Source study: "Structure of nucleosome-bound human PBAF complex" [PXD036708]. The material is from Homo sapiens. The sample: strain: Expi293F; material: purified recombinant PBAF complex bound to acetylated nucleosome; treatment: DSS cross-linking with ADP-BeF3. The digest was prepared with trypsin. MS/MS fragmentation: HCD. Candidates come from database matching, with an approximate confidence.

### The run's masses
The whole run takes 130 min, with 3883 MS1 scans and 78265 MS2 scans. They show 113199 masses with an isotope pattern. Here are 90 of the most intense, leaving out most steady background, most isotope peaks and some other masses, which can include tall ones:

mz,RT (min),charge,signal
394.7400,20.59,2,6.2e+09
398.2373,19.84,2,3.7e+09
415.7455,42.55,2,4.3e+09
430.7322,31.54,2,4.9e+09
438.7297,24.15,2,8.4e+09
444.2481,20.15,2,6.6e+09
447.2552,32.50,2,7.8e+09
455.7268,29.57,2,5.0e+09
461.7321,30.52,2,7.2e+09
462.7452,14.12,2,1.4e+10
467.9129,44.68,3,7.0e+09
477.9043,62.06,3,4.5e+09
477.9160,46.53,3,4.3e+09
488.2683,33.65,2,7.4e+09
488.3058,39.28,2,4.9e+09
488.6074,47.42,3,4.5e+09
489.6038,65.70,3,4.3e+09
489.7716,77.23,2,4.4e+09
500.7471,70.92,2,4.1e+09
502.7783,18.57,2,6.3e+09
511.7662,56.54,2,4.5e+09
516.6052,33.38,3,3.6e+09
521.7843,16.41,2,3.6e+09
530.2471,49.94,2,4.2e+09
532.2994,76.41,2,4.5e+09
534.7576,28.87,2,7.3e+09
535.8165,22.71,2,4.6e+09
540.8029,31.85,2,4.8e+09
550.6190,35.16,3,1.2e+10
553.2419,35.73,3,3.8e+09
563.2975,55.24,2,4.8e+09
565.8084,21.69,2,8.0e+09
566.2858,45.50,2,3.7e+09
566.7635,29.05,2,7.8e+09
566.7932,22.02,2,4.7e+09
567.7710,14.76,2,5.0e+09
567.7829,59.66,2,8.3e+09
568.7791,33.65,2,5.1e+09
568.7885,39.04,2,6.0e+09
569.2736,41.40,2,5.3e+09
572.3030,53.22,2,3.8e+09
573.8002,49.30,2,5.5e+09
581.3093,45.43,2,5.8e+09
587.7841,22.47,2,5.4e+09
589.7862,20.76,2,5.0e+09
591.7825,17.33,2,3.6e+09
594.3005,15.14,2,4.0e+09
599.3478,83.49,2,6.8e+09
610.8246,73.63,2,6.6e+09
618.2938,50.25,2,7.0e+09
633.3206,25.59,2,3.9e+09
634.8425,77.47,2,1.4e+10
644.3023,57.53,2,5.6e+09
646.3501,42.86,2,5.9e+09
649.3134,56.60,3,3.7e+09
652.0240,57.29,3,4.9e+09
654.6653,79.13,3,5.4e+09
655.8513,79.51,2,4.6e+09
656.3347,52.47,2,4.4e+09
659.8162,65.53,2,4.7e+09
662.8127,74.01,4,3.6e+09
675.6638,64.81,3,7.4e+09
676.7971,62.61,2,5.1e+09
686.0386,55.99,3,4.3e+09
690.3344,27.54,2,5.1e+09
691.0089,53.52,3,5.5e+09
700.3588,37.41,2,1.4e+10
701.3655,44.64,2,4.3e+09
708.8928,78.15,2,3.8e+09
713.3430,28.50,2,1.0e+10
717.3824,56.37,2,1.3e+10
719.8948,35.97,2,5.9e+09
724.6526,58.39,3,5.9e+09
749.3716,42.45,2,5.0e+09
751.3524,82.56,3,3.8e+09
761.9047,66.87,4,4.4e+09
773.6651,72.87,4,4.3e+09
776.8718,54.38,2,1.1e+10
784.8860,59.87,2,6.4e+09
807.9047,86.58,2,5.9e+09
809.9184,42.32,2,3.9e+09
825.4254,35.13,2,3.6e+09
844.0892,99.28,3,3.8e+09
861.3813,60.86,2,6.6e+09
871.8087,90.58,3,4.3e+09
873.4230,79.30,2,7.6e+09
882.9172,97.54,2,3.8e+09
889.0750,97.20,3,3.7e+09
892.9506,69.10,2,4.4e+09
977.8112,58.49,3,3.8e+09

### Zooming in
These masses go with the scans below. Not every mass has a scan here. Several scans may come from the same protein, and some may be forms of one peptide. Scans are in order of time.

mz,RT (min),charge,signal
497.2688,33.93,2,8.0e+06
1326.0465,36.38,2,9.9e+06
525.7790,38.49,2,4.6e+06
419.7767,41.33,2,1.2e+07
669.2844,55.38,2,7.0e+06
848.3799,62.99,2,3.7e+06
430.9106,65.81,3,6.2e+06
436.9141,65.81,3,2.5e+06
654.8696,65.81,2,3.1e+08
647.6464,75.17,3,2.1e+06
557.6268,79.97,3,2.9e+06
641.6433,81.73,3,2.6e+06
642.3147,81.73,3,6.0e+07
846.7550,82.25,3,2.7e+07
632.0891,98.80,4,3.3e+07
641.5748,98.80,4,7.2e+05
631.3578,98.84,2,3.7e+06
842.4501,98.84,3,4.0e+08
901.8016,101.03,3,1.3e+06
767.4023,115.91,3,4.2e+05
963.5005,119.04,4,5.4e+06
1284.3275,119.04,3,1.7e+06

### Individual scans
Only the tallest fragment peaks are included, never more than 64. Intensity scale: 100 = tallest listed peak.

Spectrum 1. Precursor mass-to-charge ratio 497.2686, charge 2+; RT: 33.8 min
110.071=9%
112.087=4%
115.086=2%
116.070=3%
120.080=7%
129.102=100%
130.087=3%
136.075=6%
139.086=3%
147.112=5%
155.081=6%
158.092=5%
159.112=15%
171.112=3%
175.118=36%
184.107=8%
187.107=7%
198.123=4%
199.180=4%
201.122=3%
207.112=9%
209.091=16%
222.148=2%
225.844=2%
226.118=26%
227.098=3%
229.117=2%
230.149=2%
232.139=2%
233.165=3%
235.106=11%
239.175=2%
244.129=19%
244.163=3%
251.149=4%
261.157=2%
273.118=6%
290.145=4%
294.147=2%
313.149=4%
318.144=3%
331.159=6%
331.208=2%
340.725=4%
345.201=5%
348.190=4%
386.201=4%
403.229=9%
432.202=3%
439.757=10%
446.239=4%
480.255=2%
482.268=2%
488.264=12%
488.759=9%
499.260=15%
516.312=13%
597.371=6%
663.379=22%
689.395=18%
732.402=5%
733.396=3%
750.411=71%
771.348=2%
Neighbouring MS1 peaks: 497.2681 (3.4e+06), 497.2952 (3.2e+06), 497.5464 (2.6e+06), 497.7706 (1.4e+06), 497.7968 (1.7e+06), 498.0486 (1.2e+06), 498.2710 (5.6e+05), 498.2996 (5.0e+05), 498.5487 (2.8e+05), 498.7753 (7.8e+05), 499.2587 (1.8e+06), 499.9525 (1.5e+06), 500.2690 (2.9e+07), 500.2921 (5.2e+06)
Candidate sequences:
1. DKSFLLDR (0.99)
Source protein: INO80 complex subunit E (INO80E, Q8NBZ0)
Interpreted peaks:
110.071=9% "none"
112.087=4% "immonium R-17"
115.086=2% "none"
116.070=3% "none"
120.080=7% "immonium F"
129.102=100% "none"
130.087=3% "none"
136.075=6% "none"
139.086=3% "none"
147.112=5% "none"
155.081=6% "none"
158.092=5% "y(1)-17"
159.112=15% "none"
171.112=3% "none"
175.118=36% "y(1)"
184.107=8% "none"
187.107=7% "none"
198.123=4% "none"
199.180=4% "none"
201.122=3% "internal-LD-28"
207.112=9% "internal-SF-28"
209.091=16% "none"
222.148=2% "none"
225.844=2% "none"
226.118=26% "b(2)-18"
227.098=3% "none"
229.117=2% "internal-LD"
230.149=2% "none"
232.139=2% "none"
233.165=3% "internal-FL-28"
235.106=11% "internal-SF"
239.175=2% "none"
244.129=19% "b(2)"
244.163=3% "none"
251.149=4% "none"
261.157=2% "internal-FL"
273.118=6% "y(2)-17"
290.145=4% "y(2)"
294.147=2% "none"
313.149=4% "b(3)-18"
318.144=3% "none"
331.159=6% "b(3)"
331.208=2% "none"
340.725=4% "none"
345.201=5% "none"
348.190=4% "internal-SFL"
386.201=4% "y(3)-17"
403.229=9% "y(3)"
432.202=3% "none"
439.757=10% "y(7)^2"
446.239=4% "none"
480.255=2% "none"
482.268=2% "none"
488.264=12% "prec-18^2"
488.759=9% "prec-17^2"
499.260=15% "none"
516.312=13% "y(4)"
597.371=6% "none"
663.379=22% "y(5)"
689.395=18% "none"
732.402=5% "y(6)-18"
733.396=3% "none"
750.411=71% "y(6)"
771.348=2% "none"

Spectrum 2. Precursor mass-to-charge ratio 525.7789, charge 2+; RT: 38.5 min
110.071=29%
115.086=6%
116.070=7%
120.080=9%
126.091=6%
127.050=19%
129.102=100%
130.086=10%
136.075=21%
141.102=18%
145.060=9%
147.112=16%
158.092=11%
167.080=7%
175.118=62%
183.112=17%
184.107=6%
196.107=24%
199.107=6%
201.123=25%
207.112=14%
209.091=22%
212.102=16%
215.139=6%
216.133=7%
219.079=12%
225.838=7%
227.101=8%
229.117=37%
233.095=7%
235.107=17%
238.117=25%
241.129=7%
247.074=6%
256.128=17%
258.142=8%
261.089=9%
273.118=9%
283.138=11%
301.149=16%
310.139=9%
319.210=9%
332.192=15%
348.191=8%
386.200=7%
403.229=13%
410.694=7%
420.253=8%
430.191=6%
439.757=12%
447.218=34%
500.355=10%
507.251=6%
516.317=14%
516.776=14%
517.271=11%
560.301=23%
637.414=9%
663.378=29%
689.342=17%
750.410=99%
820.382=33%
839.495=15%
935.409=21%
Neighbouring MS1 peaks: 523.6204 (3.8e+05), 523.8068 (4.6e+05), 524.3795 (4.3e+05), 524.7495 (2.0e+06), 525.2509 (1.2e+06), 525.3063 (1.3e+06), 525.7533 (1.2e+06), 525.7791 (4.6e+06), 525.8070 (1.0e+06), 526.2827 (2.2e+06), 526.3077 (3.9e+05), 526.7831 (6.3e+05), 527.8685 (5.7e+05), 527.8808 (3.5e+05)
Compared with scan 1, this peptide measures about 57.02 Da heavier. The peaks in common include that scan's y(1), y(3), y(4), y(5), y(6) and y(7)^2. Moved by the same mass: scan 1's b(2) to 301.15.
Candidate sequences:
1. [+57.0215]-DKSFLLDR (0.80)
2. D[+57.0215]KSFLLDR (0.05)
3. another sequence or form (0.15)
Same sequence; the site is what is uncertain.
Source protein: INO80 complex subunit E (INO80E, Q8NBZ0)
Interpreted peaks (top candidate):
110.071=29% "none"
115.086=6% "none"
116.070=7% "none"
120.080=9% "immonium F"
126.091=6% "none"
127.050=19% "none"
129.102=100% "none"
130.086=10% "none"
136.075=21% "none"
141.102=18% "none"
145.060=9% "a(1)"
147.112=16% "none"
158.092=11% "y(1)-17"
167.080=7% "none"
175.118=62% "y(1)"
183.112=17% "none"
184.107=6% "none"
196.107=24% "none"
199.107=6% "none"
201.123=25% "none"
207.112=14% "none"
209.091=22% "none"
212.102=16% "none"
215.139=6% "none"
216.133=7% "none"
219.079=12% "none"
225.838=7% "none"
227.101=8% "none"
229.117=37% "none"
233.095=7% "none"
235.107=17% "none"
238.117=25% "none"
241.129=7% "none"
247.074=6% "none"
256.128=17% "none"
258.142=8% "none"
261.089=9% "none"
273.118=9% "y(2)-17"
283.138=11% "b(2)-18"
301.149=16% "b(2)"
310.139=9% "none"
319.210=9% "none"
332.192=15% "y(5)^2"
348.191=8% "internal-SFL"
386.200=7% "y(3)-17"
403.229=13% "y(3)"
410.694=7% "none"
420.253=8% "none"
430.191=6% "none"
439.757=12% "y(7)^2"
447.218=34% "none"
500.355=10% "none"
507.251=6% "none"
516.317=14% "y(4)"
516.776=14% "prec-18^2"
517.271=11% "prec-17^2"
560.301=23% "none"
637.414=9% "none"
663.378=29% "y(5)"
689.342=17% "none"
750.410=99% "y(6)"
820.382=33% "none"
839.495=15% "none"
935.409=21% "none"

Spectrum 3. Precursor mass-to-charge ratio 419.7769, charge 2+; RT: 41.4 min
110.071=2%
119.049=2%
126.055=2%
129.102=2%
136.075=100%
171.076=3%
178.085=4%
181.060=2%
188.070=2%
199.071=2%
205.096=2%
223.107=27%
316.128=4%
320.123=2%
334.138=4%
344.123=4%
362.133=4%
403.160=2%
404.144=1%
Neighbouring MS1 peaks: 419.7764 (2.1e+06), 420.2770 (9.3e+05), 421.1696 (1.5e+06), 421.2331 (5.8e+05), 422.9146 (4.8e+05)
Candidate sequences:
1. SLHLLKK (0.60)
2. another sequence or form (0.40)
Source protein: Nuclear factor erythroid 2-related factor 2 (NFE2L2, Q16236), if the peptide is right
Interpreted peaks:
110.071=2% "immonium H"
119.049=2% "none"
126.055=2% "none"
129.102=2% "y(1)-18"
136.075=100% "none"
171.076=3% "none"
178.085=4% "none"
181.060=2% "none"
188.070=2% "none"
199.071=2% "none"
205.096=2% "none"
223.107=27% "none"
316.128=4% "none"
320.123=2% "none"
334.138=4% "none"
344.123=4% "none"
362.133=4% "none"
403.160=2% "none"
404.144=1% "none"

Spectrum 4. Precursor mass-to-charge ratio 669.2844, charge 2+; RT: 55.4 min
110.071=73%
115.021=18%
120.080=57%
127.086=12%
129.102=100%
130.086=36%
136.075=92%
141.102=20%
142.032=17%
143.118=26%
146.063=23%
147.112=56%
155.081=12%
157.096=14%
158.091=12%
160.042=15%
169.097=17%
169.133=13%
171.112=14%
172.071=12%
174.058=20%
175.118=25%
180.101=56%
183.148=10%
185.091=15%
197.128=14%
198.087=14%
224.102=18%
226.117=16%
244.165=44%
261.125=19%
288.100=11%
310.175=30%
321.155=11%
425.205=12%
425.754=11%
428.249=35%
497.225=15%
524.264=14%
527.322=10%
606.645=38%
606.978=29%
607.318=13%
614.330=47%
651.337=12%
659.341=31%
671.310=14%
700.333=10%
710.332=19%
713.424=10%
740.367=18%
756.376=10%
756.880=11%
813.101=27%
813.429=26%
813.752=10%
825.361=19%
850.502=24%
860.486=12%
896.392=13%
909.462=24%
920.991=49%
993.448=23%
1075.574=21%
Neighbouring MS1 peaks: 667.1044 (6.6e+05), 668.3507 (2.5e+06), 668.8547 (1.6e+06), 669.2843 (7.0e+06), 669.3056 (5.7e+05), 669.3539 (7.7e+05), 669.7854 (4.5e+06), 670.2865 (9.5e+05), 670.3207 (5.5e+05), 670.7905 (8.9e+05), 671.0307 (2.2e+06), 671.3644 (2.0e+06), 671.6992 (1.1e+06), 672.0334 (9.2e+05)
Candidate sequences:
1. [+42.0106]-MNGPADGEVDYK (0.99)
Source protein: INO80 complex subunit E (INO80E, Q8NBZ0)
Interpreted peaks:
110.071=73% "none"
115.021=18% "none"
120.080=57% "none"
127.086=12% "none"
129.102=100% "y(1)-18"
130.086=36% "y(1)-17"
136.075=92% "immonium Y"
141.102=20% "none"
142.032=17% "none"
143.118=26% "none"
146.063=23% "a(1)"
147.112=56% "y(1)"
155.081=12% "none"
157.096=14% "none"
158.091=12% "none"
160.042=15% "none"
169.097=17% "none"
169.133=13% "none"
171.112=14% "none"
172.071=12% "none"
174.058=20% "b(1)"
175.118=25% "none"
180.101=56% "none"
183.148=10% "none"
185.091=15% "none"
197.128=14% "none"
198.087=14% "none"
224.102=18% "none"
226.117=16% "internal-GPA"
244.165=44% "none"
261.125=19% "none"
288.100=11% "b(2)"
310.175=30% "y(2)"
321.155=11% "none"
425.205=12% "y(3)"
425.754=11% "none"
428.249=35% "none"
497.225=15% "y(9)^2"
524.264=14% "y(4)"
527.322=10% "none"
606.645=38% "none"
606.978=29% "none"
607.318=13% "none"
614.330=47% "none"
651.337=12% "none"
659.341=31% "none"
671.310=14% "none"
700.333=10% "none"
710.332=19% "y(6)"
713.424=10% "none"
740.367=18% "none"
756.376=10% "none"
756.880=11% "none"
813.101=27% "none"
813.429=26% "none"
813.752=10% "none"
825.361=19% "y(7)"
850.502=24% "none"
860.486=12% "none"
896.392=13% "y(8)"
909.462=24% "none"
920.991=49% "none"
993.448=23% "y(9)"
1075.574=21% "none"

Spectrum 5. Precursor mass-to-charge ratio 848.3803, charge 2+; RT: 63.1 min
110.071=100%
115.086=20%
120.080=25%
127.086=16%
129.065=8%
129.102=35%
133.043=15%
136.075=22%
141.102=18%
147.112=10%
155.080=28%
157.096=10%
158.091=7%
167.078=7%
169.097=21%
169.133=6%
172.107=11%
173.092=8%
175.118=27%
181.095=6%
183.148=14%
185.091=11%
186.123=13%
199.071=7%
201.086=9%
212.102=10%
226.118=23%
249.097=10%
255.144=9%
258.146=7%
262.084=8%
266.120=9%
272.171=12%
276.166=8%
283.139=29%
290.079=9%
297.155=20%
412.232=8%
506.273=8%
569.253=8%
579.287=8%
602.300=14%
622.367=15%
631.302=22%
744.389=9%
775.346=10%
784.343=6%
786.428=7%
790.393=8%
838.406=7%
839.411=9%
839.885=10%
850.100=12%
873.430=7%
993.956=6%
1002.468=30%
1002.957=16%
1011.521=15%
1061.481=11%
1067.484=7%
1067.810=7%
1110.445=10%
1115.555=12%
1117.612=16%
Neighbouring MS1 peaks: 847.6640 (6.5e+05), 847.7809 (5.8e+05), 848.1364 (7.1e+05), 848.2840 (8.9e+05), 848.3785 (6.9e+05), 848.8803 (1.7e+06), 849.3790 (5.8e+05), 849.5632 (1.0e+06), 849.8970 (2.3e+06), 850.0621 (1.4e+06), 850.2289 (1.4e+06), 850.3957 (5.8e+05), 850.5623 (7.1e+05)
Candidate sequences:
1. C[+57.0215]ESGFIEELPEETR (0.90)
Source protein: E3 ubiquitin-protein ligase RNF126 (RNF126, Q9BV68)
Interpreted peaks:
110.071=100% "none"
115.086=20% "none"
120.080=25% "immonium F"
127.086=16% "none"
129.065=8% "none"
129.102=35% "none"
133.043=15% "a(1)"
136.075=22% "none"
141.102=18% "none"
147.112=10% "none"
155.080=28% "none"
157.096=10% "none"
158.091=7% "y(1)-17"
167.078=7% "none"
169.097=21% "none"
169.133=6% "none"
172.107=11% "none"
173.092=8% "none"
175.118=27% "y(1)"
181.095=6% "none"
183.148=14% "none"
185.091=11% "none"
186.123=13% "none"
199.071=7% "none"
201.086=9% "none"
212.102=10% "none"
226.118=23% "none"
249.097=10% "none"
255.144=9% "none"
258.146=7% "none"
262.084=8% "a(2)"
266.120=9% "none"
272.171=12% "none"
276.166=8% "y(2)"
283.139=29% "none"
290.079=9% "b(2)"
297.155=20% "none"
412.232=8% "none"
506.273=8% "none"
569.253=8% "none"
579.287=8% "none"
602.300=14% "none"
622.367=15% "none"
631.302=22% "y(5)"
744.389=9% "y(6)"
775.346=10% "none"
784.343=6% "none"
786.428=7% "none"
790.393=8% "none"
838.406=7% "none"
839.411=9% "none"
839.885=10% "none"
850.100=12% "none"
873.430=7% "y(7)"
993.956=6% "none"
1002.468=30% "y(8)"
1002.957=16% "none"
1011.521=15% "none"
1061.481=11% "none"
1067.484=7% "none"
1067.810=7% "none"
1110.445=10% "none"
1115.555=12% "y(9)"
1117.612=16% "none"

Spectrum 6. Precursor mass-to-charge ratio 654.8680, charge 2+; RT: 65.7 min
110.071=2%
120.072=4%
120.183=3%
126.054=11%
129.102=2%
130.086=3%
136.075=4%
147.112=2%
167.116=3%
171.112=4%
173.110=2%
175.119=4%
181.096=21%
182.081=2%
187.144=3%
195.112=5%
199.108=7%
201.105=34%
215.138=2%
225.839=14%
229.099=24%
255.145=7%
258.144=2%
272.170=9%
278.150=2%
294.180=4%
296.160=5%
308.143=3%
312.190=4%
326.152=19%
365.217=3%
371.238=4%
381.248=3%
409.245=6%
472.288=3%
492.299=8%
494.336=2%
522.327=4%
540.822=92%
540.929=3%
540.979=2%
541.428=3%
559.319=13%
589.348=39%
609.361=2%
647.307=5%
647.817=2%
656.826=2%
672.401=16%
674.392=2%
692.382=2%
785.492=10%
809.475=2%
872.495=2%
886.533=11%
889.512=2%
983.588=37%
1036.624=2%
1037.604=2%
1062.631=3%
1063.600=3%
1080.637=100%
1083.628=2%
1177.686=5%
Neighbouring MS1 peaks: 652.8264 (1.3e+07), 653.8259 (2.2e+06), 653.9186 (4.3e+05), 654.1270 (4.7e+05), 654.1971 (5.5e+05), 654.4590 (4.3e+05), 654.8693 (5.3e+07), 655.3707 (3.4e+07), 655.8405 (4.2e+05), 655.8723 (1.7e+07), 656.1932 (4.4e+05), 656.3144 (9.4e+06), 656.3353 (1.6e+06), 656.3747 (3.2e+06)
Candidate sequences:
1. MPPPTILSTVPR (0.99)
Source protein: INO80 complex subunit E (INO80E, Q8NBZ0)
Interpreted peaks:
110.071=2% "none"
120.072=4% "none"
120.183=3% "none"
126.054=11% "none"
129.102=2% "none"
130.086=3% "none"
136.075=4% "none"
147.112=2% "none"
167.116=3% "internal-PP-28"
171.112=4% "internal-PT-28"
173.110=2% "none"
175.119=4% "y(1)"
181.096=21% "internal-PT-18"
182.081=2% "none"
187.144=3% "internal-TI-28"
195.112=5% "internal-PP"
199.108=7% "internal-PT"
201.105=34% "a(2)"
215.138=2% "internal-TI"
225.839=14% "none"
229.099=24% "b(2)"
255.145=7% "y(2)-17"
258.144=2% "none"
272.170=9% "y(2)"
278.150=2% "internal-PPT-18"
294.180=4% "internal-PTI-18"
296.160=5% "internal-PPT"
308.143=3% "b(3)-18"
312.190=4% "internal-PTI"
326.152=19% "b(3)"
365.217=3% "none"
371.238=4% "y(3)"
381.248=3% "none"
409.245=6% "internal-PPTI"
472.288=3% "y(4)"
492.299=8% "y(9)^2"
494.336=2% "none"
522.327=4% "internal-PPTIL"
540.822=92% "y(10)^2"
540.929=3% "none"
540.979=2% "none"
541.428=3% "none"
559.319=13% "y(5)"
589.348=39% "y(11)^2"
609.361=2% "internal-PPTILS"
647.307=5% "none"
647.817=2% "none"
656.826=2% "none"
672.401=16% "y(6)"
674.392=2% "none"
692.382=2% "none"
785.492=10% "y(7)"
809.475=2% "none"
872.495=2% "none"
886.533=11% "y(8)"
889.512=2% "none"
983.588=37% "y(9)"
1036.624=2% "none"
1037.604=2% "none"
1062.631=3% "y(10)-18"
1063.600=3% "none"
1080.637=100% "y(10)"
1083.628=2% "none"
1177.686=5% "y(11)"

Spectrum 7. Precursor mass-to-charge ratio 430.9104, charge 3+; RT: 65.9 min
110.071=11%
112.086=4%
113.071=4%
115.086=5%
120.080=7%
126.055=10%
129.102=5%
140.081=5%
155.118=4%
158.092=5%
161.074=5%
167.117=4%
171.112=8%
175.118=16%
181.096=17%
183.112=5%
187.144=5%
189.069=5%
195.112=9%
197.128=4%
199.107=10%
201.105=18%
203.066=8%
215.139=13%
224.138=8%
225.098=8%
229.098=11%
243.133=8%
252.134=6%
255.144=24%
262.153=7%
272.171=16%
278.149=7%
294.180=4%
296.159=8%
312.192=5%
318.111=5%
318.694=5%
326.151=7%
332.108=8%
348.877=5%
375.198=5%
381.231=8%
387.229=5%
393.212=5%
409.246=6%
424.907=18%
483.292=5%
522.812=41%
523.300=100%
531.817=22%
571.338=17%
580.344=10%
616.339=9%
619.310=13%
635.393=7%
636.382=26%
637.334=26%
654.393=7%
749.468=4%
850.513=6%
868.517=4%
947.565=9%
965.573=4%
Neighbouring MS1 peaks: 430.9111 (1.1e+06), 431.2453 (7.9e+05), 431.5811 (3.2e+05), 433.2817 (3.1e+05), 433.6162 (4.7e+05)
Candidate sequences:
1. MPPPTILST[-18.0106]VPR (0.50)
2. MPPPTILS[-18.0106]TVPR (0.40)
Same sequence; the site is what is uncertain.
Source protein: INO80 complex subunit E (INO80E, Q8NBZ0)
Interpreted peaks (top candidate):
110.071=11% "none"
112.086=4% "immonium R-17"
113.071=4% "none"
115.086=5% "none"
120.080=7% "none"
126.055=10% "none"
129.102=5% "none"
140.081=5% "none"
155.118=4% "internal-T[-18.0106]V-28"
158.092=5% "y(1)-17"
161.074=5% "none"
167.117=4% "internal-PP-28"
171.112=8% "internal-PT-28"
175.118=16% "y(1)"
181.096=17% "internal-PT-18"
183.112=5% "internal-T[-18.0106]V"
187.144=5% "internal-TI-28"
189.069=5% "none"
195.112=9% "internal-PP"
197.128=4% "internal-VP"
199.107=10% "internal-PT"
201.105=18% "a(2)"
203.066=8% "none"
215.139=13% "internal-TI"
224.138=8% "none"
225.098=8% "none"
229.098=11% "b(2)"
243.133=8% "none"
252.134=6% "none"
255.144=24% "y(2)-17"
262.153=7% "y(5)-18^2"
272.171=16% "y(2)"
278.149=7% "internal-PPT-18"
294.180=4% "internal-PTI-18"
296.159=8% "internal-PPT"
312.192=5% "internal-PTI"
318.111=5% "none"
318.694=5% "y(6)-18^2"
326.151=7% "b(3)"
332.108=8% "none"
348.877=5% "none"
375.198=5% "none"
381.231=8% "none"
387.229=5% "y(11)^3"
393.212=5% "internal-PPPT"
409.246=6% "internal-PPTI"
424.907=18% "prec-18^3"
483.292=5% "y(9)^2"
522.812=41% "y(10)-18^2"
523.300=100% "y(5)-18"
531.817=22% "y(10)^2"
571.338=17% "y(11)-18^2"
580.344=10% "y(11)^2"
616.339=9% "none"
619.310=13% "none"
635.393=7% "none"
636.382=26% "y(6)-18"
637.334=26% "b(6)"
654.393=7% "y(6)"
749.468=4% "y(7)-18"
850.513=6% "y(8)-18"
868.517=4% "y(8)"
947.565=9% "y(9)-18"
965.573=4% "y(9)"

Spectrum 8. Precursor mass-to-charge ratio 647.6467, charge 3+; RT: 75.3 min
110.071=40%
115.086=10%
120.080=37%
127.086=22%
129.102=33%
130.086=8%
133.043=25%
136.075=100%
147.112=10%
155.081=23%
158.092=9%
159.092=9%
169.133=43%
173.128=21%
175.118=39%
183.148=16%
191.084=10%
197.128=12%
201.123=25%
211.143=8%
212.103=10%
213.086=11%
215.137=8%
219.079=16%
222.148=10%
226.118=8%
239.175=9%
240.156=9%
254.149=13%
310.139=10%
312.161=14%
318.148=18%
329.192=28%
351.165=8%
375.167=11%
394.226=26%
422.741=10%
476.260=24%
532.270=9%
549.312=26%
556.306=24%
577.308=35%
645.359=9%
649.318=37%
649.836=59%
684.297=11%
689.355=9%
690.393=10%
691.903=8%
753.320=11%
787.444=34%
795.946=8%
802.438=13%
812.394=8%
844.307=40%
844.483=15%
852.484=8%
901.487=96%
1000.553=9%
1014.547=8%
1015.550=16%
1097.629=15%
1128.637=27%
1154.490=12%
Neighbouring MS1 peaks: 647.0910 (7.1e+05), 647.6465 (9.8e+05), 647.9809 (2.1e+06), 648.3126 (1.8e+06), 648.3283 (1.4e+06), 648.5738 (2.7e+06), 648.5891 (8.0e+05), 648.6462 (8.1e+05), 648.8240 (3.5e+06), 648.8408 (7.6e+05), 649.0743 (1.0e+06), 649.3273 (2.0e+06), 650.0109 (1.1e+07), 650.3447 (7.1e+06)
Candidate sequences:
1. M[+15.9949]AVGPPDC[+57.0215]PVGGPLTFPGR (0.99)
Source protein: INO80 complex subunit E (INO80E, Q8NBZ0)
Interpreted peaks:
110.071=40% "none"
115.086=10% "none"
120.080=37% "immonium F"
127.086=22% "none"
129.102=33% "none"
130.086=8% "none"
133.043=25% "immonium C(cam)"
136.075=100% "none"
147.112=10% "none"
155.081=23% "b(2)-64"
158.092=9% "y(1)-17"
159.092=9% "none"
169.133=43% "none"
173.128=21% "none"
175.118=39% "y(1)"
183.148=16% "none"
191.084=10% "a(2)"
197.128=12% "none"
201.123=25% "none"
211.143=8% "none"
212.103=10% "internal-GGP"
213.086=11% "none"
215.137=8% "none"
219.079=16% "b(2)"
222.148=10% "none"
226.118=8% "none"
239.175=9% "none"
240.156=9% "none"
254.149=13% "b(3)-64"
310.139=10% "internal-PPD"
312.161=14% "none"
318.148=18% "b(3)"
329.192=28% "y(3)"
351.165=8% "none"
375.167=11% "b(4)"
394.226=26% "y(7)^2"
422.741=10% "y(8)^2"
476.260=24% "y(4)"
532.270=9% "none"
549.312=26% "y(11)^2"
556.306=24% "none"
577.308=35% "y(5)"
645.359=9% "none"
649.318=37% "none"
649.836=59% "none"
684.297=11% "b(7)"
689.355=9% "none"
690.393=10% "y(6)"
691.903=8% "none"
753.320=11% "none"
787.444=34% "y(7)"
795.946=8% "none"
802.438=13% "none"
812.394=8% "y(16)^2"
844.307=40% "none"
844.483=15% "none"
852.484=8% "none"
901.487=96% "y(9)"
1000.553=9% "y(10)"
1014.547=8% "none"
1015.550=16% "none"
1097.629=15% "none"
1128.637=27% "none"
1154.490=12% "b(12)"

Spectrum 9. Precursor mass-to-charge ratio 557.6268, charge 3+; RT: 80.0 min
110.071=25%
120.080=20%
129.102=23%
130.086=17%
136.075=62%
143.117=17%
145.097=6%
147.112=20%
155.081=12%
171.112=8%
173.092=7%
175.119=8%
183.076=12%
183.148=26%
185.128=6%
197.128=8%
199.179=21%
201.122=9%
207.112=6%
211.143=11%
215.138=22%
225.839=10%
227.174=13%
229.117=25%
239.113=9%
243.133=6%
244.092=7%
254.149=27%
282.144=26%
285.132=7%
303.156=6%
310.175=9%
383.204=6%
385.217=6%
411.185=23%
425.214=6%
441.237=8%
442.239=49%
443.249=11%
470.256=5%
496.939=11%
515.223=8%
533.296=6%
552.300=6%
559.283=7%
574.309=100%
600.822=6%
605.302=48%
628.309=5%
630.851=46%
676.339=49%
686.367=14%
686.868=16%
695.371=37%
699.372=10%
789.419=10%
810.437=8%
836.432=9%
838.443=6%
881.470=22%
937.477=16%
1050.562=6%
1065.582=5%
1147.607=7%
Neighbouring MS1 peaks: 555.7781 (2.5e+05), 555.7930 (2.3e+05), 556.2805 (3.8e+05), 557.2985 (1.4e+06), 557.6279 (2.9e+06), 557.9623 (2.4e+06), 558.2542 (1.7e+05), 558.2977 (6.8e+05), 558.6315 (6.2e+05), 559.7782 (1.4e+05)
Candidate sequences:
1. [-18.0106]-EAVELPLTHFELYK (0.75)
2. another sequence or form (0.25)
Source protein: 26S proteasome regulatory subunit 6B (PSMC4, P43686), if the peptide is right
Interpreted peaks:
110.071=25% "immonium H"
120.080=20% "immonium F"
129.102=23% "y(1)-18"
130.086=17% "y(1)-17"
136.075=62% "immonium Y"
143.117=17% "internal-AV-28"
145.097=6% "none"
147.112=20% "y(1)"
155.081=12% "a(2)"
171.112=8% "internal-AV"
173.092=7% "none"
175.119=8% "none"
183.076=12% "b(2)"
183.148=26% "internal-LP-28"
185.128=6% "none"
197.128=8% "internal-LT-18"
199.179=21% "none"
201.122=9% "internal-VE-28"
207.112=6% "none"
211.143=11% "internal-LP"
215.138=22% "internal-LT"
225.839=10% "none"
227.174=13% "none"
229.117=25% "internal-VE"
239.113=9% "internal-TH"
243.133=6% "internal-EL"
244.092=7% "none"
254.149=27% "a(3)"
282.144=26% "b(3)"
285.132=7% "internal-HF"
303.156=6% "none"
310.175=9% "y(2)"
383.204=6% "none"
385.217=6% "none"
411.185=23% "b(4)"
425.214=6% "none"
441.237=8% "none"
442.239=49% "none"
443.249=11% "none"
470.256=5% "none"
496.939=11% "y(12)^3"
515.223=8% "internal-THFE"
533.296=6% "none"
552.300=6% "y(4)"
559.283=7% "none"
574.309=100% "y(9)^2"
600.822=6% "none"
605.302=48% "none"
628.309=5% "none"
630.851=46% "y(10)^2"
676.339=49% "none"
686.367=14% "y(11)-18^2"
686.868=16% "y(11)-18^2+i"
695.371=37% "y(11)^2"
699.372=10% "y(5)"
789.419=10% "none"
810.437=8% "none"
836.432=9% "y(6)"
838.443=6% "none"
881.470=22% "none"
937.477=16% "y(7)"
1050.562=6% "y(8)"
1065.582=5% "none"
1147.607=7% "y(9)"

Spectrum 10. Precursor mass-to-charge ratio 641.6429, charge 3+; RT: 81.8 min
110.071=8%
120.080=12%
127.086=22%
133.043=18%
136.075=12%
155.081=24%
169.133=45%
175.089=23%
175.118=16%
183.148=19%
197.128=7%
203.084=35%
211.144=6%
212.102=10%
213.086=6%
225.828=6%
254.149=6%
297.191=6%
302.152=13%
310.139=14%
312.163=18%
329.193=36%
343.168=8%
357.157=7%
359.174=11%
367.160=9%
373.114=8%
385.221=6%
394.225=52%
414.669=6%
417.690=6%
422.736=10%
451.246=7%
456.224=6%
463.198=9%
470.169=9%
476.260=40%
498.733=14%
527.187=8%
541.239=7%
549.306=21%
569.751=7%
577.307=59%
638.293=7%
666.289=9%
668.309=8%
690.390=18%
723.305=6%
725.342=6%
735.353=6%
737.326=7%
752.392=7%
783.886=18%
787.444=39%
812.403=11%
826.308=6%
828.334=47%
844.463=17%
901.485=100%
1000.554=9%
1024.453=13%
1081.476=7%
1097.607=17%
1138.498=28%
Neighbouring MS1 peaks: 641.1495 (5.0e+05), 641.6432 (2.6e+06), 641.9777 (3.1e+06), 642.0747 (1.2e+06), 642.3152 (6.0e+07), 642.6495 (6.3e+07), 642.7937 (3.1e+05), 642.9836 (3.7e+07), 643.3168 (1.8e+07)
Candidate sequences: unidentified

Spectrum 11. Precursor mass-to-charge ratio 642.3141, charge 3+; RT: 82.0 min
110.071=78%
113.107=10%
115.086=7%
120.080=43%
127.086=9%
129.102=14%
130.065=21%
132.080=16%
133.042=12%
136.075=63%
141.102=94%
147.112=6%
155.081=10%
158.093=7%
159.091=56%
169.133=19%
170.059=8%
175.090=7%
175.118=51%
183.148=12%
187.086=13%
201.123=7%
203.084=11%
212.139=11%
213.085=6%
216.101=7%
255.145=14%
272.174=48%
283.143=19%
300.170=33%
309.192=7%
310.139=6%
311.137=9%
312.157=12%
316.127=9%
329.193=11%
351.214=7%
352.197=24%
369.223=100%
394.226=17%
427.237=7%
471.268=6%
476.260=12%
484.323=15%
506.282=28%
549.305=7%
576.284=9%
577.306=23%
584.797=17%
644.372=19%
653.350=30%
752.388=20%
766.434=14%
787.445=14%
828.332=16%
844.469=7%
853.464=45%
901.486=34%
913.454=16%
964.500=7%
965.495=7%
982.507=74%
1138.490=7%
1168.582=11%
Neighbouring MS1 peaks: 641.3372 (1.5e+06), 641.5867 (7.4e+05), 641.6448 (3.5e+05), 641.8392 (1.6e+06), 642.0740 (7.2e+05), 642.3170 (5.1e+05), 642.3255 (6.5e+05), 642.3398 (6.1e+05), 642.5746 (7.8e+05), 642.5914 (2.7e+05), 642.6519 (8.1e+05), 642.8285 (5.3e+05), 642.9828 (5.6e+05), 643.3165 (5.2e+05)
Compared with scan 8, the neutral mass is about 16.00 Da lighter. The peaks in common include that scan's y(1), y(3), y(4), y(5), y(7), y(7)^2, y(9) and y(11)^2. Moved by the same mass: that scan's b(2) to 203.08, b(12) to 1138.49.
Candidate sequences:
1. MAVGPPDC[+57.0215]PVGGPLTFPGR (0.98)
Source protein: INO80 complex subunit E (INO80E, Q8NBZ0)
Interpreted peaks:
110.071=78% "none"
113.107=10% "none"
115.086=7% "none"
120.080=43% "immonium F"
127.086=9% "none"
129.102=14% "none"
130.065=21% "none"
132.080=16% "none"
133.042=12% "immonium C(cam)"
136.075=63% "none"
141.102=94% "none"
147.112=6% "none"
155.081=10% "none"
158.093=7% "y(1)-17"
159.091=56% "none"
169.133=19% "none"
170.059=8% "none"
175.090=7% "a(2)"
175.118=51% "y(1)"
183.148=12% "none"
187.086=13% "none"
201.123=7% "none"
203.084=11% "b(2)"
212.139=11% "none"
213.085=6% "none"
216.101=7% "none"
255.145=14% "none"
272.174=48% "none"
283.143=19% "none"
300.170=33% "none"
309.192=7% "none"
310.139=6% "none"
311.137=9% "none"
312.157=12% "none"
316.127=9% "none"
329.193=11% "y(3)"
351.214=7% "none"
352.197=24% "none"
369.223=100% "none"
394.226=17% "y(7)^2"
427.237=7% "none"
471.268=6% "none"
476.260=12% "y(4)"
484.323=15% "none"
506.282=28% "none"
549.305=7% "y(11)^2"
576.284=9% "none"
577.306=23% "y(5)"
584.797=17% "none"
644.372=19% "none"
653.350=30% "none"
752.388=20% "none"
766.434=14% "none"
787.445=14% "y(7)"
828.332=16% "b(8)"
844.469=7% "y(8)"
853.464=45% "none"
901.486=34% "y(9)"
913.454=16% "none"
964.500=7% "none"
965.495=7% "none"
982.507=74% "none"
1138.490=7% "b(12)"
1168.582=11% "none"

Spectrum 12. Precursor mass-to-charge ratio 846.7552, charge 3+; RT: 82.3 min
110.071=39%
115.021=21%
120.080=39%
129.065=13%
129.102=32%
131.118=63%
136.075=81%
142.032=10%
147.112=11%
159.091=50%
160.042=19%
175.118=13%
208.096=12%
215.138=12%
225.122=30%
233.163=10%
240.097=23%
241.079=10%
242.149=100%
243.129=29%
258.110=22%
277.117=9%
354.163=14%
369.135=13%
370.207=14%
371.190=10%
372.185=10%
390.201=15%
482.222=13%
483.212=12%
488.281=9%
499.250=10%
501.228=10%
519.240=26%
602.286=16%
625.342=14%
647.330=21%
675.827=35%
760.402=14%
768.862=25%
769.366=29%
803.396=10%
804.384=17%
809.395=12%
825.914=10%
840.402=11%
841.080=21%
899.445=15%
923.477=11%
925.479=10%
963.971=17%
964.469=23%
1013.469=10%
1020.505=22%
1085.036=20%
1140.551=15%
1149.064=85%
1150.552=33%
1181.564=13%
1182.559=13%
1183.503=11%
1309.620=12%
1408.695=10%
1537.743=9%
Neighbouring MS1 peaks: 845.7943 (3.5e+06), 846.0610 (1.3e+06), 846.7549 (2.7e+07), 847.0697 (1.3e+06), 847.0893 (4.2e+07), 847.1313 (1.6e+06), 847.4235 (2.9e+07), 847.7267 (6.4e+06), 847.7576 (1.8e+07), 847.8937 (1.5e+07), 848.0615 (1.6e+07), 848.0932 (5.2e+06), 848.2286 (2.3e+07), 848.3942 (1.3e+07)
Candidate sequences:
1. LQQELEFLEVQEEYIKDEQK (0.98)
Source protein: 26S proteasome regulatory subunit 6B (PSMC4, P43686)
Interpreted peaks:
110.071=39% "none"
115.021=21% "none"
120.080=39% "immonium F"
129.065=13% "none"
129.102=32% "y(1)-18"
131.118=63% "none"
136.075=81% "immonium Y"
142.032=10% "none"
147.112=11% "y(1)"
159.091=50% "none"
160.042=19% "none"
175.118=13% "none"
208.096=12% "none"
215.138=12% "none"
225.122=30% "b(2)-17"
233.163=10% "none"
240.097=23% "internal-QE-18"
241.079=10% "none"
242.149=100% "b(2)"
243.129=29% "none"
258.110=22% "internal-QE"
277.117=9% "internal-EF"
354.163=14% "none"
369.135=13% "none"
370.207=14% "b(3)"
371.190=10% "internal-QEL"
372.185=10% "none"
390.201=15% "internal-LEF"
482.222=13% "b(4)-17"
483.212=12% "none"
488.281=9% "none"
499.250=10% "b(4)"
501.228=10% "y(4)-18"
519.240=26% "y(4)"
602.286=16% "none"
625.342=14% "none"
647.330=21% "y(5)"
675.827=35% "none"
760.402=14% "none"
768.862=25% "none"
769.366=29% "y(12)^2"
803.396=10% "none"
804.384=17% "none"
809.395=12% "none"
825.914=10% "y(13)^2"
840.402=11% "none"
841.080=21% "prec-17^3"
899.445=15% "y(14)^2"
923.477=11% "y(7)"
925.479=10% "none"
963.971=17% "y(15)^2"
964.469=23% "y(15)^2+i"
1013.469=10% "none"
1020.505=22% "y(16)^2"
1085.036=20% "y(17)^2"
1140.551=15% "y(18)-17^2"
1149.064=85% "y(18)^2"
1150.552=33% "none"
1181.564=13% "y(9)"
1182.559=13% "y(9)+i"
1183.503=11% "none"
1309.620=12% "y(10)"
1408.695=10% "y(11)"
1537.743=9% "y(12)"

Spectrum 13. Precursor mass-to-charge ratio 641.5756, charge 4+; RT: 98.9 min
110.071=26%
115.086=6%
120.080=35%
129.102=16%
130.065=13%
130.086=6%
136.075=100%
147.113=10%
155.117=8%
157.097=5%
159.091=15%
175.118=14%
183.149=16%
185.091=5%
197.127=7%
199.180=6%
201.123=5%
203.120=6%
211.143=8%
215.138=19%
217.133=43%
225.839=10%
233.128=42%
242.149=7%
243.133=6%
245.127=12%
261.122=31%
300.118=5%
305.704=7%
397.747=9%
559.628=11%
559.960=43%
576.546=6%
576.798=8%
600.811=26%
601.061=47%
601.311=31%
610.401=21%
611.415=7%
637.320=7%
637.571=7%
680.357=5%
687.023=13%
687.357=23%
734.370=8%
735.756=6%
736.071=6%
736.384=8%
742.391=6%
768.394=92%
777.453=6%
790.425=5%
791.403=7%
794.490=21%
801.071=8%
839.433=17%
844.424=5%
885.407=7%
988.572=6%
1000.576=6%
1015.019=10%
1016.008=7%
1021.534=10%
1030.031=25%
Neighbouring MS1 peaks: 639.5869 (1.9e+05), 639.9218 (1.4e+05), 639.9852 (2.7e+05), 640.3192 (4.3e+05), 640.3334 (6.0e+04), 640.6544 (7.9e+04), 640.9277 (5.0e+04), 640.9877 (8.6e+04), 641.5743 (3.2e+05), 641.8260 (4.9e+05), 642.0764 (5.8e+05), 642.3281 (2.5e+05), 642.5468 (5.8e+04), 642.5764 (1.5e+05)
Candidate sequences:
1. YPPFPSDYLALQLPEPSPLRPK + a calcium ion in place of two protons (+37.947 Da) (site open) (0.40)
2. another sequence or form (0.60)
Source protein: INO80 complex subunit E (INO80E, Q8NBZ0), if the peptide is right
Interpreted peaks:
110.071=26% "none"
115.086=6% "none"
120.080=35% "immonium F"
129.102=16% "y(1)-18"
130.065=13% "none"
130.086=6% "y(1)-17"
136.075=100% "immonium Y"
147.113=10% "y(1)"
155.117=8% "none"
157.097=5% "internal-PS-28"
159.091=15% "none"
175.118=14% "none"
183.149=16% "internal-LP-28"
185.091=5% "internal-PS"
197.127=7% "none"
199.180=6% "none"
201.123=5% "none"
203.120=6% "none"
211.143=8% "internal-LP"
215.138=19% "none"
217.133=43% "internal-PF-28"
225.839=10% "none"
233.128=42% "a(2)"
242.149=7% "internal-LQ"
243.133=6% "none"
245.127=12% "internal-PF"
261.122=31% "b(2)"
300.118=5% "internal-PSD"
305.704=7% "y(5)^2"
397.747=9% "y(7)^2"
559.628=11% "none"
559.960=43% "none"
576.546=6% "y(20)^4"
576.798=8% "y(20)^4+i"
600.811=26% "y(21)^4"
601.061=47% "y(21)^4+i"
601.311=31% "y(21)^4+2i"
610.401=21% "y(5)"
611.415=7% "none"
637.320=7% "prec-17^4"
637.571=7% "prec-17^4+i"
680.357=5% "none"
687.023=13% "y(18)^3"
687.357=23% "y(18)^3+i"
734.370=8% "none"
735.756=6% "none"
736.071=6% "none"
736.384=8% "none"
742.391=6% "y(13)^2"
768.394=92% "y(20)^3"
777.453=6% "y(7)-17"
790.425=5% "y(14)-17^2"
791.403=7% "none"
794.490=21% "y(7)"
801.071=8% "none"
839.433=17% "none"
844.424=5% "none"
885.407=7% "none"
988.572=6% "none"
1000.576=6% "none"
1015.019=10% "none"
1016.008=7% "none"
1021.534=10% "none"
1030.031=25% "y(18)^2"

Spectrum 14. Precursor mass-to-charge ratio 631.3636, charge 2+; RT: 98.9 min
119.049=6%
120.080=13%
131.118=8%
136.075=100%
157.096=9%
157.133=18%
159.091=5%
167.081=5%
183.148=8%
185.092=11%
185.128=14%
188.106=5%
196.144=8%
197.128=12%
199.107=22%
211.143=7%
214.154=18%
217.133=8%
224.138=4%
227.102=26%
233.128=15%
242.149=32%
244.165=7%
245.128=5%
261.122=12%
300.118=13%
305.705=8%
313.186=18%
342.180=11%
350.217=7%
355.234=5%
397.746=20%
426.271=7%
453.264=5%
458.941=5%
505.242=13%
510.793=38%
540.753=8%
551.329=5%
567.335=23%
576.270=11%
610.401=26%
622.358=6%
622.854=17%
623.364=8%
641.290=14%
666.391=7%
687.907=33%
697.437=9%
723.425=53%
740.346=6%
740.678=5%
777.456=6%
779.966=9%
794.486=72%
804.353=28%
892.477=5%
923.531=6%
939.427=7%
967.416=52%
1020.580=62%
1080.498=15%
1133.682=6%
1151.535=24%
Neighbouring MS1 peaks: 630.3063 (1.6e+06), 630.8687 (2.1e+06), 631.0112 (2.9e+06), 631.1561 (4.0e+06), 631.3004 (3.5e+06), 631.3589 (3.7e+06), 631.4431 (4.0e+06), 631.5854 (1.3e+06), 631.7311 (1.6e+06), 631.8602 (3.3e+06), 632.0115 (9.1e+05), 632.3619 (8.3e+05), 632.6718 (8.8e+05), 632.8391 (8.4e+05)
Candidate sequences:
1. QLPEPSPLRPK (0.99)
Source protein: INO80 complex subunit E (INO80E, Q8NBZ0)
Interpreted peaks:
119.049=6% "none"
120.080=13% "none"
131.118=8% "none"
136.075=100% "none"
157.096=9% "none"
157.133=18% "none"
159.091=5% "none"
167.081=5% "none"
183.148=8% "none"
185.092=11% "none"
185.128=14% "none"
188.106=5% "none"
196.144=8% "none"
197.128=12% "none"
199.107=22% "none"
211.143=7% "none"
214.154=18% "a(2)"
217.133=8% "none"
224.138=4% "b(2)-18"
227.102=26% "none"
233.128=15% "none"
242.149=32% "b(2)"
244.165=7% "y(2)"
245.128=5% "none"
261.122=12% "none"
300.118=13% "none"
305.705=8% "y(5)^2"
313.186=18% "none"
342.180=11% "none"
350.217=7% "none"
355.234=5% "none"
397.746=20% "y(7)^2"
426.271=7% "none"
453.264=5% "y(8)-18^2"
458.941=5% "none"
505.242=13% "none"
510.793=38% "y(9)^2"
540.753=8% "none"
551.329=5% "internal-PSPLR"
567.335=23% "y(10)^2"
576.270=11% "none"
610.401=26% "y(5)"
622.358=6% "prec-18^2"
622.854=17% "prec-17^2"
623.364=8% "none"
641.290=14% "none"
666.391=7% "none"
687.907=33% "none"
697.437=9% "y(6)"
723.425=53% "none"
740.346=6% "none"
740.678=5% "none"
777.456=6% "y(7)-17"
779.966=9% "none"
794.486=72% "y(7)"
804.353=28% "none"
892.477=5% "none"
923.531=6% "y(8)"
939.427=7% "none"
967.416=52% "none"
1020.580=62% "y(9)"
1080.498=15% "none"
1133.682=6% "none"
1151.535=24% "none"

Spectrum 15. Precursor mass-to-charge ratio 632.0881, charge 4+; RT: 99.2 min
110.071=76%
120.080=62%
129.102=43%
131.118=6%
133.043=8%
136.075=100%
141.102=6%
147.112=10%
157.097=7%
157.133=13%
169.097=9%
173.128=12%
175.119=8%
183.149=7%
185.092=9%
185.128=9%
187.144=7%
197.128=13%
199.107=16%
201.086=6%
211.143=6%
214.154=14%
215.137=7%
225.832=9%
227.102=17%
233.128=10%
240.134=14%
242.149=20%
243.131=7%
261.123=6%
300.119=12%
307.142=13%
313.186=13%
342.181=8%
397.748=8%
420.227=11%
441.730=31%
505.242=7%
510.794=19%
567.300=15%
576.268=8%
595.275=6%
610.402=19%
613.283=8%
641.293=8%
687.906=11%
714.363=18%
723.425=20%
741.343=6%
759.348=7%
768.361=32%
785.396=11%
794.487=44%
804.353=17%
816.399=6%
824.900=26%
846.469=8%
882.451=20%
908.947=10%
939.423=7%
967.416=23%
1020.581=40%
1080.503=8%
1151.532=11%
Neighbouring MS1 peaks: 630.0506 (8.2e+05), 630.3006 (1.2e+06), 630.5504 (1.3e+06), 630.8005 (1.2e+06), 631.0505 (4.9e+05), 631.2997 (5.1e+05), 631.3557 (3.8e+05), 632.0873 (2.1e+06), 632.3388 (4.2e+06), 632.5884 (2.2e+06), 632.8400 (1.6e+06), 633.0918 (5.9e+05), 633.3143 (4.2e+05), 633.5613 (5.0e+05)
Compared with scan 14, this peptide measures about 1263.61 Da heavier. The peaks in common include that scan's y(5), y(7), y(7)^2, y(9) and y(9)^2.
Candidate sequences:
1. YPPFPSDYLALQLPEPSPLRPK (0.90)
Source protein: INO80 complex subunit E (INO80E, Q8NBZ0)
Interpreted peaks:
110.071=76% "none"
120.080=62% "immonium F"
129.102=43% "y(1)-18"
131.118=6% "none"
133.043=8% "none"
136.075=100% "immonium Y"
141.102=6% "none"
147.112=10% "y(1)"
157.097=7% "none"
157.133=13% "none"
169.097=9% "none"
173.128=12% "none"
175.119=8% "none"
183.149=7% "none"
185.092=9% "none"
185.128=9% "none"
187.144=7% "none"
197.128=13% "none"
199.107=16% "none"
201.086=6% "none"
211.143=6% "none"
214.154=14% "none"
215.137=7% "none"
225.832=9% "none"
227.102=17% "none"
233.128=10% "a(2)"
240.134=14% "none"
242.149=20% "none"
243.131=7% "none"
261.123=6% "b(2)"
300.119=12% "internal-PSD"
307.142=13% "none"
313.186=13% "internal-ALQ"
342.181=8% "internal-PPF"
397.748=8% "y(7)^2"
420.227=11% "none"
441.730=31% "none"
505.242=7% "b(4)"
510.794=19% "y(9)^2"
567.300=15% "none"
576.268=8% "internal-PSDYL"
595.275=6% "none"
610.402=19% "y(5)"
613.283=8% "none"
641.293=8% "internal-PPFPSD"
687.906=11% "y(12)^2"
714.363=18% "none"
723.425=20% "y(13)^2"
741.343=6% "none"
759.348=7% "none"
768.361=32% "none"
785.396=11% "none"
794.487=44% "y(7)"
804.353=17% "b(7)"
816.399=6% "none"
824.900=26% "none"
846.469=8% "none"
882.451=20% "none"
908.947=10% "none"
939.423=7% "a(8)"
967.416=23% "b(8)"
1020.581=40% "y(9)"
1080.503=8% "b(9)"
1151.532=11% "b(10)"

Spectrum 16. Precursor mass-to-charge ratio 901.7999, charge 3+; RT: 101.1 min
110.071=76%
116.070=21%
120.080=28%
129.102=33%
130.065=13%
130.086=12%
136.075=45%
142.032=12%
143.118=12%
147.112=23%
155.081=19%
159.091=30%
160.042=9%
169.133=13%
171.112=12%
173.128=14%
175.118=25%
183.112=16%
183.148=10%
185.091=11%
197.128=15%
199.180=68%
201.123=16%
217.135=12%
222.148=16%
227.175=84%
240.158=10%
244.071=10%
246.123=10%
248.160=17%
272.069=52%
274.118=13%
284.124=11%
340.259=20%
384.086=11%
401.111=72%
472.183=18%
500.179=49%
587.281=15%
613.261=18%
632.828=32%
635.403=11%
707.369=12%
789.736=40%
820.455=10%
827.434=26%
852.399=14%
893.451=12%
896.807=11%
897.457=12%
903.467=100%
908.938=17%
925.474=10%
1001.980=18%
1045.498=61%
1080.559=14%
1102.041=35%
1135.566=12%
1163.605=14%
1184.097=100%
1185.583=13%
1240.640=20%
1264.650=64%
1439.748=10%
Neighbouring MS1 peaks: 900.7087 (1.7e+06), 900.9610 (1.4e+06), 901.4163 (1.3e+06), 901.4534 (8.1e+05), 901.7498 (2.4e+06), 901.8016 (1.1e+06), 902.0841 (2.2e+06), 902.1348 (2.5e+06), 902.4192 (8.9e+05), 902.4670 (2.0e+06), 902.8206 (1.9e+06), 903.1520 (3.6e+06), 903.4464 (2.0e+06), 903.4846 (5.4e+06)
Candidate sequences:
1. SLPPSTGFPLQASGVPSPYLSSLASSR (0.60)
2. another sequence or form (0.40)
Source protein: INO80 complex subunit E (INO80E, Q8NBZ0), if the peptide is right
Interpreted peaks:
110.071=76% "none"
116.070=21% "none"
120.080=28% "immonium F"
129.102=33% "none"
130.065=13% "none"
130.086=12% "none"
136.075=45% "immonium Y"
142.032=12% "none"
143.118=12% "none"
147.112=23% "none"
155.081=19% "none"
159.091=30% "none"
160.042=9% "none"
169.133=13% "none"
171.112=12% "none"
173.128=14% "a(2)"
175.118=25% "y(1)"
183.112=16% "b(2)-18"
183.148=10% "none"
185.091=11% "none"
197.128=15% "none"
199.180=68% "none"
201.123=16% "b(2)"
217.135=12% "none"
222.148=16% "none"
227.175=84% "none"
240.158=10% "none"
244.071=10% "none"
246.123=10% "none"
248.160=17% "none"
272.069=52% "none"
274.118=13% "none"
284.124=11% "none"
340.259=20% "none"
384.086=11% "none"
401.111=72% "none"
472.183=18% "none"
500.179=49% "none"
587.281=15% "none"
613.261=18% "none"
632.828=32% "y(12)^2"
635.403=11% "none"
707.369=12% "y(7)"
789.736=40% "none"
820.455=10% "y(8)"
827.434=26% "none"
852.399=14% "none"
893.451=12% "none"
896.807=11% "none"
897.457=12% "none"
903.467=100% "none"
908.938=17% "none"
925.474=10% "none"
1001.980=18% "none"
1045.498=61% "none"
1080.559=14% "y(10)"
1102.041=35% "none"
1135.566=12% "none"
1163.605=14% "none"
1184.097=100% "none"
1185.583=13% "none"
1240.640=20% "none"
1264.650=64% "y(12)"
1439.748=10% "b(15)"

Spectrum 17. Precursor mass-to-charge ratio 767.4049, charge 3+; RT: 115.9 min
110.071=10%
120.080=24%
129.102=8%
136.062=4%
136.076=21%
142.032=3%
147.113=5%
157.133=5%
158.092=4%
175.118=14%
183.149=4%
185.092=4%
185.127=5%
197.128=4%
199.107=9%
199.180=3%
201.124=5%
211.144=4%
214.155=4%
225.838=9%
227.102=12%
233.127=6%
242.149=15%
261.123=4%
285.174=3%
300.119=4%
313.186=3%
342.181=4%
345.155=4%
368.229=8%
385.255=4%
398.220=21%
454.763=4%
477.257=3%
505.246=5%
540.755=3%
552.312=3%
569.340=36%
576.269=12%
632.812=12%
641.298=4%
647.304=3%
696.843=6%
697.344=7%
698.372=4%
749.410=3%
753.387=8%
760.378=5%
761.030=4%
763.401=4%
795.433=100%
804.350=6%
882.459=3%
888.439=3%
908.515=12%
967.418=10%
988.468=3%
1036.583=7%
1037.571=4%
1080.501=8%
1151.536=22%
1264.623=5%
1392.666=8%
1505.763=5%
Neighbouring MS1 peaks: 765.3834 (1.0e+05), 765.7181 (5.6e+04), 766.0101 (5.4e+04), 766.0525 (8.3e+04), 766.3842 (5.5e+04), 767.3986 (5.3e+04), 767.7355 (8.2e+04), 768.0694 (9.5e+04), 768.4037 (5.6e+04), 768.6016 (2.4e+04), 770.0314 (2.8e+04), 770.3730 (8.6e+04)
Relative to scan 15, the neutral mass is about 225.13 Da lighter. The peaks in common include that scan's b(2), b(4), b(7), b(8), b(9) and b(10). Moved by the same mass, divided by the ion's charge: that scan's y(7)^2 to 285.17 (y(5)^2 here), y(9) to 795.43 (y(7) here), y(9)^2 to 398.22 (y(7)^2 here).
Candidate sequences:
1. YPPFPSDYLALQLPEPSPLR (0.90)
Source protein: INO80 complex subunit E (INO80E, Q8NBZ0)
Interpreted peaks:
110.071=10% "none"
120.080=24% "immonium F"
129.102=8% "none"
136.062=4% "none"
136.076=21% "immonium Y"
142.032=3% "none"
147.113=5% "none"
157.133=5% "internal-LA-28"
158.092=4% "y(1)-17"
175.118=14% "y(1)"
183.149=4% "internal-LP-28"
185.092=4% "internal-PS"
185.127=5% "internal-LA"
197.128=4% "none"
199.107=9% "internal-PE-28"
199.180=3% "none"
201.124=5% "none"
211.144=4% "internal-LP"
214.155=4% "internal-LQ-28"
225.838=9% "none"
227.102=12% "internal-PE"
233.127=6% "a(2)"
242.149=15% "internal-LQ"
261.123=4% "b(2)"
285.174=3% "y(5)^2"
300.119=4% "internal-PSD"
313.186=3% "internal-ALQ"
342.181=4% "internal-PPF"
345.155=4% "none"
368.229=8% "y(3)-17"
385.255=4% "y(3)"
398.220=21% "y(7)^2"
454.763=4% "y(8)^2"
477.257=3% "none"
505.246=5% "b(4)"
540.755=3% "none"
552.312=3% "y(5)-17"
569.340=36% "y(5)"
576.269=12% "internal-PSDYL"
632.812=12% "none"
641.298=4% "none"
647.304=3% "internal-PSDYLA"
696.843=6% "none"
697.344=7% "none"
698.372=4% "none"
749.410=3% "none"
753.387=8% "none"
760.378=5% "none"
761.030=4% "none"
763.401=4% "none"
795.433=100% "y(7)"
804.350=6% "b(7)"
882.459=3% "none"
888.439=3% "none"
908.515=12% "y(8)"
967.418=10% "b(8)"
988.468=3% "none"
1036.583=7% "y(9)"
1037.571=4% "none"
1080.501=8% "b(9)"
1151.536=22% "b(10)"
1264.623=5% "b(11)"
1392.666=8% "none"
1505.763=5% "b(13)"

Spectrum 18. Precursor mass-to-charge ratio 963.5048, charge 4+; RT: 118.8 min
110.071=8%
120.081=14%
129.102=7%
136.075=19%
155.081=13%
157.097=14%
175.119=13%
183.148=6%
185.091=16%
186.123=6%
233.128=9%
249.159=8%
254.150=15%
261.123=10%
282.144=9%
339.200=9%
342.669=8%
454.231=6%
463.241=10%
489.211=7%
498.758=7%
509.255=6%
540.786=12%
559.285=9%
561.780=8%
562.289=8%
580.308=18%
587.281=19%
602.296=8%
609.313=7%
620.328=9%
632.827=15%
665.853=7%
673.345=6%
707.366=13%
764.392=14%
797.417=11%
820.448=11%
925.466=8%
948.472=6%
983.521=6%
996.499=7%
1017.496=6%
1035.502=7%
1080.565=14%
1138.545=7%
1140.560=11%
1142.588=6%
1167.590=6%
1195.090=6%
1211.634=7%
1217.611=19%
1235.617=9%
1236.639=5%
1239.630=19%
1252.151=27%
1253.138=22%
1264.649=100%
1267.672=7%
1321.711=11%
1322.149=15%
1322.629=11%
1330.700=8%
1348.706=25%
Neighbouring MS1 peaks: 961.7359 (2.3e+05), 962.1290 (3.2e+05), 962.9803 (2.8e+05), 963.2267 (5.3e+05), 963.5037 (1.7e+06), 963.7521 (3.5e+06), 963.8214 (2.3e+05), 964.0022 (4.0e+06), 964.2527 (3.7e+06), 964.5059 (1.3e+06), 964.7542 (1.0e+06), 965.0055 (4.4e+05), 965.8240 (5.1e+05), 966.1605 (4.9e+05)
Candidate sequences:
1. SPPLGGAPSPSSLSLPPSTGFPLQASGVPSPYLSSLASSR (0.90)
Source protein: INO80 complex subunit E (INO80E, Q8NBZ0)
Interpreted peaks:
110.071=8% "none"
120.081=14% "immonium F"
129.102=7% "none"
136.075=19% "immonium Y"
155.081=13% "none"
157.097=14% "a(2)"
175.119=13% "y(1)"
183.148=6% "none"
185.091=16% "b(2)"
186.123=6% "none"
233.128=9% "internal-PY-28"
249.159=8% "none"
254.150=15% "a(3)"
261.123=10% "internal-PY"
282.144=9% "b(3)"
339.200=9% "internal-PLQ"
342.669=8% "none"
454.231=6% "none"
463.241=10% "none"
489.211=7% "none"
498.758=7% "none"
509.255=6% "none"
540.786=12% "y(10)^2"
559.285=9% "none"
561.780=8% "none"
562.289=8% "none"
580.308=18% "b(7)"
587.281=19% "internal-PPSTGF"
602.296=8% "none"
609.313=7% "none"
620.328=9% "y(6)"
632.827=15% "y(12)^2"
665.853=7% "none"
673.345=6% "none"
707.366=13% "y(7)"
764.392=14% "b(9)"
797.417=11% "none"
820.448=11% "y(8)"
925.466=8% "none"
948.472=6% "b(11)"
983.521=6% "y(9)"
996.499=7% "none"
1017.496=6% "b(12)-18"
1035.502=7% "b(12)"
1080.565=14% "y(10)"
1138.545=7% "none"
1140.560=11% "none"
1142.588=6% "none"
1167.590=6% "y(11)"
1195.090=6% "y(24)-17^2"
1211.634=7% "none"
1217.611=19% "b(14)-18"
1235.617=9% "b(14)"
1236.639=5% "none"
1239.630=19% "none"
1252.151=27% "y(25)^2"
1253.138=22% "none"
1264.649=100% "y(12)"
1267.672=7% "none"
1321.711=11% "none"
1322.149=15% "none"
1322.629=11% "none"
1330.700=8% "b(15)-18"
1348.706=25% "b(15)"

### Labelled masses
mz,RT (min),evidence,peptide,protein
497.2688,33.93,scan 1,DKSFLLDR,INO80E
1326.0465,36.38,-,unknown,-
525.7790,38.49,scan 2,[+57.0215]-DKSFLLDR (site uncertain),INO80E
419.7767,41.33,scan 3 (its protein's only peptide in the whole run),SLHLLKK (uncertain),"NFE2L2, if the peptide is right (rests on one peptide)"
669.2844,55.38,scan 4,[+42.0106]-MNGPADGEVDYK,INO80E
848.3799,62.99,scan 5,C[+57.0215]ESGFIEELPEETR,RNF126
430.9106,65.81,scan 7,MPPPTILST[-18.0106]VPR (site uncertain),INO80E
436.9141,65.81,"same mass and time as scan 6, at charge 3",MPPPTILSTVPR,INO80E
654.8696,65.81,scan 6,MPPPTILSTVPR,INO80E
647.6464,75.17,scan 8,M[+15.9949]AVGPPDC[+57.0215]PVGGPLTFPGR,INO80E
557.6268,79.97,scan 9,[-18.0106]-EAVELPLTHFELYK (uncertain),"PSMC4, if the peptide is right"
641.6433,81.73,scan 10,unknown,-
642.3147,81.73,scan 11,MAVGPPDC[+57.0215]PVGGPLTFPGR,INO80E
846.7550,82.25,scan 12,LQQELEFLEVQEEYIKDEQK,PSMC4
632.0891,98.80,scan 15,YPPFPSDYLALQLPEPSPLRPK,INO80E
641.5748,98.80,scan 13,"YPPFPSDYLALQLPEPSPLRPK, carrying a calcium ion in place of two protons (+37.947 Da) at an undetermined site (only a guess)","INO80E, if the peptide is right"
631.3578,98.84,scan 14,QLPEPSPLRPK,INO80E
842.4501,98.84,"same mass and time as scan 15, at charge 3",YPPFPSDYLALQLPEPSPLRPK,INO80E
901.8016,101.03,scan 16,SLPPSTGFPLQASGVPSPYLSSLASSR (uncertain),"INO80E, if the peptide is right"
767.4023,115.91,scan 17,YPPFPSDYLALQLPEPSPLR,INO80E
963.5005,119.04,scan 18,SPPLGGAPSPSSLSLPPSTGFPLQASGVPSPYLSSLASSR,INO80E
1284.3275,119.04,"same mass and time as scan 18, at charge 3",SPPLGGAPSPSSLSLPPSTGFPLQASGVPSPYLSSLASSR,INO80E

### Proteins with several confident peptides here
- Scans 1, 2, 4, 6, 7, 8, 11, 14, 15, 17 and 18: 8 peptides of INO80 complex subunit E (INO80E, Q8NBZ0). These scans cover residues 1-12, 49-56, 98-159, 172-190 and 208-219 of its 244 residues. Scans 13 and 16 may belong here too.